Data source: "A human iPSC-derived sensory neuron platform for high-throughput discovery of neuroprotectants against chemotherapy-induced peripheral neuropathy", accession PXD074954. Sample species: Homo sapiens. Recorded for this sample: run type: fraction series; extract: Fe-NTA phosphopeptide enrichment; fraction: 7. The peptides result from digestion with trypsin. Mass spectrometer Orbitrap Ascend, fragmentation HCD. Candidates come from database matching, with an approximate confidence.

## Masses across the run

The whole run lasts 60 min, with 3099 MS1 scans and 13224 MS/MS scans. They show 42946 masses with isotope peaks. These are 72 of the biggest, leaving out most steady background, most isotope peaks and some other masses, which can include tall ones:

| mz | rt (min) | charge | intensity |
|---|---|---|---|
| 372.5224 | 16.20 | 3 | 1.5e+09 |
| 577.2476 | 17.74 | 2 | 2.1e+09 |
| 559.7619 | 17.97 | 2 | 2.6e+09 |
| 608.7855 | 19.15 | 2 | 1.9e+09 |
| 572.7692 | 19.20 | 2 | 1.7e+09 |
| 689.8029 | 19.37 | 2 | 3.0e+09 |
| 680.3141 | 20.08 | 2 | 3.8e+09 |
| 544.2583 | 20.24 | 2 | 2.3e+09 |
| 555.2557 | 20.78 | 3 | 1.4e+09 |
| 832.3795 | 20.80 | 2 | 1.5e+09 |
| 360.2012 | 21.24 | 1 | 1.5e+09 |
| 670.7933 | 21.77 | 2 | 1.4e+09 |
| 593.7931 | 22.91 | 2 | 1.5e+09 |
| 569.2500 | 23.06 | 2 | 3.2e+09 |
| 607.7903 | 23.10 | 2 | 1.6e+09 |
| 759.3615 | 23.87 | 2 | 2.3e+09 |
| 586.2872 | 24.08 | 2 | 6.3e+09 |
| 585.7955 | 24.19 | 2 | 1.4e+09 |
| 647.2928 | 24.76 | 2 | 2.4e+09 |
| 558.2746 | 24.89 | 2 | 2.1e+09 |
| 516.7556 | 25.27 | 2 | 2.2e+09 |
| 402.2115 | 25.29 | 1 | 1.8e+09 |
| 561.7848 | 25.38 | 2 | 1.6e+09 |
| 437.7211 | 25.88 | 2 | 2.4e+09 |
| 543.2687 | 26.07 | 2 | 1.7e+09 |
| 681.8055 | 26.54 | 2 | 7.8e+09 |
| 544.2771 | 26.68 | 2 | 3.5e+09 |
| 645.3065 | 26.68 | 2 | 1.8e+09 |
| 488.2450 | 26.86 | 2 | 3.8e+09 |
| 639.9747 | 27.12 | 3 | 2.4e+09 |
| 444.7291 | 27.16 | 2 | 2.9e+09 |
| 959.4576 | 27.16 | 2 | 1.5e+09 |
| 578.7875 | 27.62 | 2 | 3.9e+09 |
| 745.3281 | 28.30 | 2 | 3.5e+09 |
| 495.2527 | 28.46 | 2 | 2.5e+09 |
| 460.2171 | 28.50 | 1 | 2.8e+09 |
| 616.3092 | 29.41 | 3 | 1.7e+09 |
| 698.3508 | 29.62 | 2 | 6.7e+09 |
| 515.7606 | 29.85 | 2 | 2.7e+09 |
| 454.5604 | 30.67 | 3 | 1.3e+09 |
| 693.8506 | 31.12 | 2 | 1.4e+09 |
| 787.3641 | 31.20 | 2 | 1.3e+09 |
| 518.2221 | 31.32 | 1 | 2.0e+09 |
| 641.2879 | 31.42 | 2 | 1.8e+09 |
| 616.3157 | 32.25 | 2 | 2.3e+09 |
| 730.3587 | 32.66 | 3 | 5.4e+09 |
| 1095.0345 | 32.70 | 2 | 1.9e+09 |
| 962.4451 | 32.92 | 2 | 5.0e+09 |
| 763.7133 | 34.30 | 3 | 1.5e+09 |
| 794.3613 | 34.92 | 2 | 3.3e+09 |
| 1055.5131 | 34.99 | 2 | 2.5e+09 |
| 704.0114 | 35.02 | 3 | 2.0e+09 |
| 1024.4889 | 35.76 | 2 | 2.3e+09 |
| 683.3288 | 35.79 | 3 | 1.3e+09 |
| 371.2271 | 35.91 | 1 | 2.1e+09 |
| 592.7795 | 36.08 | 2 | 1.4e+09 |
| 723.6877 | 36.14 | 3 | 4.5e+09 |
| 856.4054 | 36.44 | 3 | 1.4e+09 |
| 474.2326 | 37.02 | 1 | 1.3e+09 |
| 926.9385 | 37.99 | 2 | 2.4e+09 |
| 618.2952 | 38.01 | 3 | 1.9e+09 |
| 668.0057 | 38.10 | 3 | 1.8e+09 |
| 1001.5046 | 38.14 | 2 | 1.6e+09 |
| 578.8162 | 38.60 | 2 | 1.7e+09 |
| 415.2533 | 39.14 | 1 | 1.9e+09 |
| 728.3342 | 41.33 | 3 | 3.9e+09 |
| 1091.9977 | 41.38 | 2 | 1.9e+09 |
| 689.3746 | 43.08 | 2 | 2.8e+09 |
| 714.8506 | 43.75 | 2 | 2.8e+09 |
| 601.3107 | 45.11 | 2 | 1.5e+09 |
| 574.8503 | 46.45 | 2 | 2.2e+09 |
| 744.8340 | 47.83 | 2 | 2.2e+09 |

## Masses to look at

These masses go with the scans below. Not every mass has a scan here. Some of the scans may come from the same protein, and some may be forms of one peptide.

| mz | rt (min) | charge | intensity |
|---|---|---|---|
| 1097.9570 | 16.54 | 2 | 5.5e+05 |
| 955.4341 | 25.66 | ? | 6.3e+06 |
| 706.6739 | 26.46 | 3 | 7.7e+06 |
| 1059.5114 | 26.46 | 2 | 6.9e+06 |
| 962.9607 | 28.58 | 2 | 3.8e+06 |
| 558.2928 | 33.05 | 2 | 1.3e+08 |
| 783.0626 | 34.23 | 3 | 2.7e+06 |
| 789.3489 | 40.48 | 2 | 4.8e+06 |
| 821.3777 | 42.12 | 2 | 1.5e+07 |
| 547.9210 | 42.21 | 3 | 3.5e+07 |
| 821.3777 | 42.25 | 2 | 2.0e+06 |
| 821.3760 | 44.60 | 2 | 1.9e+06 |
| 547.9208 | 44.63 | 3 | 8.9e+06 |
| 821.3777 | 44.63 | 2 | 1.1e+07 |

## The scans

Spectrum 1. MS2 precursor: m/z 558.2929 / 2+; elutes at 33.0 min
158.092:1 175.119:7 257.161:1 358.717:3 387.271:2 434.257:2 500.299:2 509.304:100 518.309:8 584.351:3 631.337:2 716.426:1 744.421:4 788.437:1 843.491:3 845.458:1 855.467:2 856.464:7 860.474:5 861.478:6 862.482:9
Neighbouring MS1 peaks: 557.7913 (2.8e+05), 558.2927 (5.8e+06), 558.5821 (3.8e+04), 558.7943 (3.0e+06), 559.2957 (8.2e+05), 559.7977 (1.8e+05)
Putative peptide: [TMTpro]-EAGS[Phospho]IVR
Probability: 99%
Source protein: Isoform 2 of Disks large homolog 1 (DLG1, Q12959-2) (or a close relative)
Ions assigned:
mz,ion
509.304,precursor-H3PO4++
175.119,y1
744.421,b5-H3PO4
584.351,y6-H3PO4
843.491,b6-H3PO4
631.337,b4-H3PO4
434.257,b1
387.271,y3
257.161,y2-NH3
158.092,y1-NH3

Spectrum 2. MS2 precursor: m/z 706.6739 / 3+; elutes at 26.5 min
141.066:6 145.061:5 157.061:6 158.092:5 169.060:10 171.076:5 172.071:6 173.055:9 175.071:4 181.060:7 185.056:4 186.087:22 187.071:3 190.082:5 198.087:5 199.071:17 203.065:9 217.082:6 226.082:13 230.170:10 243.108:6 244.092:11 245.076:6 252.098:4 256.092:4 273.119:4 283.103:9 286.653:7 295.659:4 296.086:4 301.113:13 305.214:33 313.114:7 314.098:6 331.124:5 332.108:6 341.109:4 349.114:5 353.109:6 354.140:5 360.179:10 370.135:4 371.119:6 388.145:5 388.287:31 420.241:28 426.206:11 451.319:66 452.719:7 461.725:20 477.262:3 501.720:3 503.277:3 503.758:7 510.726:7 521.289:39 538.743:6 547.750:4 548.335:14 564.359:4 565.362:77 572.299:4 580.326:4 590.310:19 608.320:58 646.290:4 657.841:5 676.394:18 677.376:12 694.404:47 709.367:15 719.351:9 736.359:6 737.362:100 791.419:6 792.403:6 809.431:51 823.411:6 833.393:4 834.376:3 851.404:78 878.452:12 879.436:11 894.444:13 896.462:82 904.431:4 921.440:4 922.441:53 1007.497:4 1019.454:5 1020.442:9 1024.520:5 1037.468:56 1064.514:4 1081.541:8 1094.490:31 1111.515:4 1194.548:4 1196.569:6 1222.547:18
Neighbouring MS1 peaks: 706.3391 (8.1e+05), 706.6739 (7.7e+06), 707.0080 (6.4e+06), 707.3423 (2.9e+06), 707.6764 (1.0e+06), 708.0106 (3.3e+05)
Putative peptide: [TMTpro]-DTSENADGQSDENK[TMTpro]
Probability: 99%
Source protein: Matrin-3 (MATR3, P43243)
Ions assigned:
mz,ion
737.362,b4
896.462,y5
851.404,b5
565.362,y2
451.319,y1
608.320,b3
1037.468,b7
922.441,b6
809.431,y4
694.404,y3
521.289,b2
305.214,tag ion
1094.490,b8
420.241,b1
186.087,internal NA
590.310,b3-H2O
676.394,y3-H2O
1222.547,b9
199.071,internal SE-H2O
709.367,a4
548.335,y2-NH3
301.113,internal NAD
226.082,internal EN-H2O
894.444,a6
677.376,y3-NH3
878.452,y5-H2O
879.436,y5-NH3
244.092,internal EN
173.055,internal DG
1020.442,b7-NH3
203.065,internal SD
719.351,b4-H2O
1081.541,y7
313.114,internal SEN-H2O
503.758,y6-H2O++
217.082,internal SE
1196.569,y8
332.108,internal SDE
314.098,internal SDE-H2O
823.411,a5
791.419,y4-H2O
245.076,internal DE
792.403,y4-NH3
1024.520,y6
1019.454,b7-H2O
388.145,internal DGQS
145.061,internal DG-CO
331.124,internal SEN
158.092,internal NA-CO
833.393,b5-H2O
273.119,internal GQS
580.326,a3
1007.497,y6-NH3
185.056,internal SD-H2O
904.431,b6-H2O
175.071,internal SD-CO
1064.514,y7-NH3
1194.548,a9
834.376,b5-NH3
503.277,b2-H2O
187.071,internal AD

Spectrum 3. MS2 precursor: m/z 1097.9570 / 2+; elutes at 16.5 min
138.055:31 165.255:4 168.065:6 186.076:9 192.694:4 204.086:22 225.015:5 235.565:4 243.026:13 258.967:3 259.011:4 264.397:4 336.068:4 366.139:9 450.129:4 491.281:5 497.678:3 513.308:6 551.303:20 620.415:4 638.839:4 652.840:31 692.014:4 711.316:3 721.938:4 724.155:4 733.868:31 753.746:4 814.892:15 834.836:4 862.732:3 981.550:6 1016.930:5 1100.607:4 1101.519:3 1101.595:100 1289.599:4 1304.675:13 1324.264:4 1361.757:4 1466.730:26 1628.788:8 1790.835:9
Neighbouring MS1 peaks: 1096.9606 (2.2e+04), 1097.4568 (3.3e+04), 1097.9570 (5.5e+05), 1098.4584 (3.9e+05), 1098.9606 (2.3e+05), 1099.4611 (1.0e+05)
Putative peptide: unassigned

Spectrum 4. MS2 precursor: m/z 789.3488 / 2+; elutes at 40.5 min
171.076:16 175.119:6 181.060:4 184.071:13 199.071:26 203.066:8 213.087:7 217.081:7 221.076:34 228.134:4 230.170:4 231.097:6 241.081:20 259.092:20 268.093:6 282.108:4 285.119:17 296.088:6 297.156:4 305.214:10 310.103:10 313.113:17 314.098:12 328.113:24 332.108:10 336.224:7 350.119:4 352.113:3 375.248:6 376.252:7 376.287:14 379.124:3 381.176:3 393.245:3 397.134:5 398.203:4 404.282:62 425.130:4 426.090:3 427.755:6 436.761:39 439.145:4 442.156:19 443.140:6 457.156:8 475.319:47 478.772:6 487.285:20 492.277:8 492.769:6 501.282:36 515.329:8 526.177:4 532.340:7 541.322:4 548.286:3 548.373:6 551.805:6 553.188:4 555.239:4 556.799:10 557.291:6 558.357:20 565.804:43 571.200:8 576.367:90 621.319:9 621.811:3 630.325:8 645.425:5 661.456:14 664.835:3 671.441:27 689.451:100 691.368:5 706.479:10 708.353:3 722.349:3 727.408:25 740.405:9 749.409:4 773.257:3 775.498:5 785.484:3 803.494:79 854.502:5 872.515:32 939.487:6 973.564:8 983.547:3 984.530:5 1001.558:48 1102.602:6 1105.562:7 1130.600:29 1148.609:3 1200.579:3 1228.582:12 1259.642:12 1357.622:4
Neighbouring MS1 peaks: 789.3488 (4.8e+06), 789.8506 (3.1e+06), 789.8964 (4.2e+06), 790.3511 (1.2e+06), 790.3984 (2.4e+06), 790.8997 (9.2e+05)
Putative peptide: [TMTpro]-VATLNS[Phospho]EEESD
Probability: 99%
Source protein: Vigilin (HDLBP, Q00341)
Ions assigned:
mz,ion
689.451,b4
576.367,b3
803.494,b5
404.282,b1
1001.558,b7-H3PO4
475.319,b2
221.076,y2
872.515,b6-H3PO4
1130.600,b8-H3PO4
671.441,b4-H2O
199.071,internal ES-H2O
241.081,internal EE-H2O
558.357,b3-H2O
259.092,internal EE
376.287,a1
661.456,a4
1228.582,b8
1259.642,b9-H3PO4
332.108,y3-H2O
305.214,tag ion
203.066,y2-H2O
217.081,internal ES
231.097,internal EE-CO
548.373,a3
775.498,a5
1357.622,b9
350.119,y3
228.134,internal LN
426.090,internal S[Phospho]EE
1200.579,a8
785.484,b5-H2O

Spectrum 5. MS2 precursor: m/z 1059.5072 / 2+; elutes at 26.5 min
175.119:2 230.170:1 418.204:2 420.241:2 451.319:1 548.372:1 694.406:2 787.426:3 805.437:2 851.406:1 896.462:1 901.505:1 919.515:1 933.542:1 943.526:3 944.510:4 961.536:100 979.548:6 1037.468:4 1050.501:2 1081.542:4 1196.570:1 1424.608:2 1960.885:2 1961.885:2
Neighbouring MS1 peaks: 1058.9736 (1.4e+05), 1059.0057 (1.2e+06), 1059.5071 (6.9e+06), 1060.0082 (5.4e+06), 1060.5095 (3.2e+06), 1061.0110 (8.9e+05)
Same neutral mass as scan 2, at another charge and at about the same time. Recurring here: that scan's b1, b5, b7, y1, y3, y5, y7 and y8.
Putative peptide: [TMTpro]-DTSENADGQSDENK[TMTpro]
Probability: 90%
Source protein: Matrin-3 (MATR3, P43243)
Ions assigned:
mz,ion
1081.542,y7
1037.468,b7
420.241,b1
1050.501,precursor-H2O++
694.406,y3
1424.608,b11
896.462,y5
451.319,y1
851.406,b5
1196.570,y8

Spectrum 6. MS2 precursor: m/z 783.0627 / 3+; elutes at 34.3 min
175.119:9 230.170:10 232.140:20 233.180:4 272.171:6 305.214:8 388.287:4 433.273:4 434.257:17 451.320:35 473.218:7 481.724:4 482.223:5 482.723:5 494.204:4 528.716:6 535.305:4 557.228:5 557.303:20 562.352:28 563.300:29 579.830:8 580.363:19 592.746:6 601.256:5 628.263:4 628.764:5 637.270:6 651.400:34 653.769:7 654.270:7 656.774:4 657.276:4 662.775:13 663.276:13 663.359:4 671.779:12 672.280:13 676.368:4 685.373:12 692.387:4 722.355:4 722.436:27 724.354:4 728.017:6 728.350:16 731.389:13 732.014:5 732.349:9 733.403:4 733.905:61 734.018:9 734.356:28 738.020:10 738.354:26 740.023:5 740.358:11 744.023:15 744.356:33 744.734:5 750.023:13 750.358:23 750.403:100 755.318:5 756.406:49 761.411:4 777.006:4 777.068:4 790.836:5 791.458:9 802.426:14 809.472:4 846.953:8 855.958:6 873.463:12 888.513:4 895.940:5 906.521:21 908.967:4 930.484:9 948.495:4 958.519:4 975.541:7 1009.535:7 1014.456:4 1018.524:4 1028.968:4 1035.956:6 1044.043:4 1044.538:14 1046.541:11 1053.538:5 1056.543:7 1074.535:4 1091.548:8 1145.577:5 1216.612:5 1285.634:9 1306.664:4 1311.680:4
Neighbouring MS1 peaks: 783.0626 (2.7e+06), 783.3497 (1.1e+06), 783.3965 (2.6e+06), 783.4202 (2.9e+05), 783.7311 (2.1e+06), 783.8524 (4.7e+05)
Putative peptide: [TMTpro]-QAQEQLRPQT[Phospho]PEPVEGR
Probability: 85%
Source protein: Radial spoke head protein 3 homolog (RSPH3, Q86UC2)
Ions assigned:
mz,ion
750.403,precursor-H3PO4+++
733.905,b10-H3PO4++
557.303,y5
232.140,y2
175.119,y1
305.214,tag ion
579.830,b7++
1091.548,y10-H3PO4
846.953,b12-H3PO4++
1009.535,b15-H3PO4++
895.940,b12++
692.387,b9++
908.967,y16-H3PO4++
433.273,b1
761.411,b4

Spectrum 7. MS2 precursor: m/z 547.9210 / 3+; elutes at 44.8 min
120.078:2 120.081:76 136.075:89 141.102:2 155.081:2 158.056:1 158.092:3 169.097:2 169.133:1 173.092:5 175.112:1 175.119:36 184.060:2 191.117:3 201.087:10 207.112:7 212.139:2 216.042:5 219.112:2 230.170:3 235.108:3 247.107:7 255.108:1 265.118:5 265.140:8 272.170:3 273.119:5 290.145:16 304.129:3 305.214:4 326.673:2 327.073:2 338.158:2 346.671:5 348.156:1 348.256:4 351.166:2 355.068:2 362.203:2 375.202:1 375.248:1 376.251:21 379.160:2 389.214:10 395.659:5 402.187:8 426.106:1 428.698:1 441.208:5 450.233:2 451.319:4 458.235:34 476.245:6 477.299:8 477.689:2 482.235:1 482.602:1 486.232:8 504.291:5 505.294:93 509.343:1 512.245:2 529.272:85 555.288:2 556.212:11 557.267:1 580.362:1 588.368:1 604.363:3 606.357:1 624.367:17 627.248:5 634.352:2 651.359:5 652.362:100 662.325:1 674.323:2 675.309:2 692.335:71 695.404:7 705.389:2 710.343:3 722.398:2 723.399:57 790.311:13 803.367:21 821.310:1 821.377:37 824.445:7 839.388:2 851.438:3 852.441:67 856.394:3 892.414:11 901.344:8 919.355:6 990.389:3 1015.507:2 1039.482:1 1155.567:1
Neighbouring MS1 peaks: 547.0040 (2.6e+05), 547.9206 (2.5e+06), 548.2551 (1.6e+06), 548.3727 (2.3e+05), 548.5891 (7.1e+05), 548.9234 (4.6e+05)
Putative peptide: [TMTpro]-AEFAEYAS[Phospho]VDR
Probability: 99%
Source protein: Phosphoprotein associated with glycosphingolipid-enriched microdomains 1 (PAG1, Q9NWQ8)
Ions assigned:
mz,ion
652.362,b3
505.294,b2
136.075,Y immonium
529.272,y5-H3PO4
120.081,F immonium
692.335,y6-H3PO4
852.441,b5
723.399,b4
821.377,y7-H3PO4
175.119,y1
458.235,y4-H3PO4
376.251,b1
624.367,a3
290.145,y2
790.311,y6
892.414,y8-H3PO4
556.212,y4
389.214,y3
201.087,internal AE
901.344,y7-H2O
477.299,a2
265.140,y5-H3PO4++
824.445,a5
207.112,internal YA-CO
695.404,a4
919.355,y7
395.659,y6++
627.248,y5
273.119,y2-NH3
346.671,y6-H3PO4++
173.092,internal AE-CO
348.256,a1
305.214,tag ion
158.092,y1-NH3
990.389,y8
235.108,internal YA
191.117,internal FA-CO
219.112,internal FA
705.389,b4-H2O
634.352,b3-H2O
1015.507,b6
1155.567,b8-H3PO4
348.156,internal EFA
1039.482,y9-H3PO4

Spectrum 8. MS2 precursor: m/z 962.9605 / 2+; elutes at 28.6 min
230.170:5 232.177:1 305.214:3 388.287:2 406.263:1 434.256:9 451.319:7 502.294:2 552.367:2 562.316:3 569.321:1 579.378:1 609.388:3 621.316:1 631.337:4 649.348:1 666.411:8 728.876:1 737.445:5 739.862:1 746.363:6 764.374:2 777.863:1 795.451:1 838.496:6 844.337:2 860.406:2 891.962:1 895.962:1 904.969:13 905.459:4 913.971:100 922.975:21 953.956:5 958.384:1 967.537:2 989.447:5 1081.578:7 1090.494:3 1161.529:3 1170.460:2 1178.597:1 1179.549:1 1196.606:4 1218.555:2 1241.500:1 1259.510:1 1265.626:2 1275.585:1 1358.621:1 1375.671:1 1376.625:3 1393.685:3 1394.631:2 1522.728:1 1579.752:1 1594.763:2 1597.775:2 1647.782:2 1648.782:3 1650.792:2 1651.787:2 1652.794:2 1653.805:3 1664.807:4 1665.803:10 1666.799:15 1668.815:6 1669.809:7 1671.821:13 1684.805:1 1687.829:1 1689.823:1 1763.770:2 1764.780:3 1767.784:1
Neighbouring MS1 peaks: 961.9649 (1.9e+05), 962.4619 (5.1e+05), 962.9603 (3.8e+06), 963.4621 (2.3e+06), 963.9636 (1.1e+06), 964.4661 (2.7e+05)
Putative peptide: [TMTpro]-EQS[Phospho]DNETAGGTK[TMTpro]
Probability: 99%
Source protein: Ubiquitin carboxyl-terminal hydrolase 9Y (USP9Y, O00507)
Ions assigned:
mz,ion
913.971,precursor-H3PO4++
434.256,b1
666.411,y4
451.319,y1
1081.578,y8
746.363,b4-H3PO4
838.496,y6
737.445,y5
989.447,b6-H3PO4
953.956,precursor-H2O++
1196.606,y9
631.337,b3-H3PO4
1376.625,b11-H3PO4
305.214,tag ion
609.388,y3
1161.529,b8-H3PO4
562.316,b2
1090.494,b7-H3PO4
1393.685,y11-H3PO4
552.367,y2
967.537,y7
860.406,b5-H3PO4
1218.555,b9-H3PO4
1170.460,b7-H2O
1265.626,y10-H3PO4
844.337,b4
406.263,a1
1178.597,y9-H2O
1275.585,b10-H3PO4
1259.510,b8
958.384,b5
1241.500,b8-H2O

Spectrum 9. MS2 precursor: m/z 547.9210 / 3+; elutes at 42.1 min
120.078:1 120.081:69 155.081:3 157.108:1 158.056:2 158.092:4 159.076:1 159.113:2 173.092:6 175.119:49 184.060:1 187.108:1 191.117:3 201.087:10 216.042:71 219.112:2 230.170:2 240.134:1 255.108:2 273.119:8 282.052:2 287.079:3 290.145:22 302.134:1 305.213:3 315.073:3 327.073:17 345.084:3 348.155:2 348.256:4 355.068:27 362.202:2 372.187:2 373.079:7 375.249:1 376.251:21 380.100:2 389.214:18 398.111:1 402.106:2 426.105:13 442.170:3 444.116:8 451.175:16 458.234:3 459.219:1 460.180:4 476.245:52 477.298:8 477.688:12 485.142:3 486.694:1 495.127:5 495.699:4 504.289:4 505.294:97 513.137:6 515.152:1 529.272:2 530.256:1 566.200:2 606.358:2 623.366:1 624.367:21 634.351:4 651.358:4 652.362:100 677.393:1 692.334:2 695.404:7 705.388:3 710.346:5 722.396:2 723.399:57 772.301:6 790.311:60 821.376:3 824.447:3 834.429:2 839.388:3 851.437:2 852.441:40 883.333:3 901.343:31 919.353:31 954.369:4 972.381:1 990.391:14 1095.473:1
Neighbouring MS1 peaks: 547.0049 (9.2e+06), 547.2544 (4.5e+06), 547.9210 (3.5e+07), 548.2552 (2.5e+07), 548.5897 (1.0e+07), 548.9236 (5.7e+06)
Same precursor as scan 7, but 3 min earlier. A modification may sit on another residue here, which would move the fragments between the two sites. Recurring here: that scan's b4, b5, y1, y2, y3, y6, y7 and y8.
Putative peptide: [TMTpro]-AEFAEY[Phospho]ASVDR
Probability: 99%
Source protein: Phosphoprotein associated with glycosphingolipid-enriched microdomains 1 (PAG1, Q9NWQ8)
Ions assigned:
mz,ion
652.362,b3
505.294,b2
216.042,Y(ph) immonium
120.081,F immonium
790.311,y6
723.399,b4
476.245,y4
175.119,y1
852.441,b5
901.343,y7-H2O
919.353,y7
355.068,internal EY[Phospho]-H2O
290.145,y2
624.367,a3
376.251,b1
389.214,y3
451.175,y7-H2O++
990.391,y8
426.105,internal AEY[Phospho]-H2O
201.087,internal AE
477.298,a2
444.116,internal AEY[Phospho]
273.119,y2-NH3
373.079,internal EY[Phospho]
695.404,a4
173.092,internal AE-CO
772.301,y6-H2O
158.092,y1-NH3
634.351,b3-H2O
348.256,a1
495.699,y8++
460.180,y7++
345.084,internal EY[Phospho]-CO
315.073,internal Y[Phospho]A
305.213,tag ion
824.447,a5
458.234,y4-H2O
191.117,internal FA-CO
705.388,b4-H2O
821.376,precursor++
287.079,internal Y[Phospho]A-CO
529.272,y5-H2O
219.112,internal FA
159.113,internal SV-CO
402.106,internal Y[Phospho]AS
834.429,b5-H2O
372.187,y3-NH3
348.155,internal EFA
459.219,y4-NH3
515.152,internal AEY[Phospho]A
530.256,y5-NH3
159.076,internal AS
157.108,y1-H2O
1095.473,b6
972.381,y8-H2O
187.108,internal SV
302.134,internal SVD
486.694,y8-H2O++

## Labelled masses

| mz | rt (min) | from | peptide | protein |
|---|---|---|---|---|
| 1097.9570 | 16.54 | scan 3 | unknown | - |
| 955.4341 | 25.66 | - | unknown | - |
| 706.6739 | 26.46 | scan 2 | [TMTpro]-DTSENADGQSDENK[TMTpro] | MATR3 |
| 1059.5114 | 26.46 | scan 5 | [TMTpro]-DTSENADGQSDENK[TMTpro] | MATR3 |
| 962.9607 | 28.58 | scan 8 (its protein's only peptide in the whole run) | [TMTpro]-EQS[Phospho]DNETAGGTK[TMTpro] | USP9Y (rests on one peptide) |
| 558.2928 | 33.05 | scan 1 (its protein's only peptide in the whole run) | [TMTpro]-EAGS[Phospho]IVR | DLG1 (or a close relative) (rests on one peptide) |
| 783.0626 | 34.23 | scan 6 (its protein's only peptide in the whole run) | [TMTpro]-QAQEQLRPQT[Phospho]PEPVEGR | RSPH3 (rests on one peptide) |
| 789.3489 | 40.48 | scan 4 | [TMTpro]-VATLNS[Phospho]EEESD | HDLBP |
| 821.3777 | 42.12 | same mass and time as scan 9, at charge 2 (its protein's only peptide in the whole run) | [TMTpro]-AEFAEY[Phospho]ASVDR | PAG1 (rests on one peptide) |
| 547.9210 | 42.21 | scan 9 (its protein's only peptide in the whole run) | [TMTpro]-AEFAEY[Phospho]ASVDR | PAG1 (rests on one peptide) |
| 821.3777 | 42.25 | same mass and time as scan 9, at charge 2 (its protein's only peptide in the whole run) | [TMTpro]-AEFAEY[Phospho]ASVDR | PAG1 (rests on one peptide) |
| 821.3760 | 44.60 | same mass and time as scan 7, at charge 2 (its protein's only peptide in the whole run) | [TMTpro]-AEFAEYAS[Phospho]VDR | PAG1 (rests on one peptide) |
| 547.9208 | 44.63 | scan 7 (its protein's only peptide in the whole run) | [TMTpro]-AEFAEYAS[Phospho]VDR | PAG1 (rests on one peptide) |
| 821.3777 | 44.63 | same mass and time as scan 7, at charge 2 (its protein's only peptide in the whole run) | [TMTpro]-AEFAEYAS[Phospho]VDR | PAG1 (rests on one peptide) |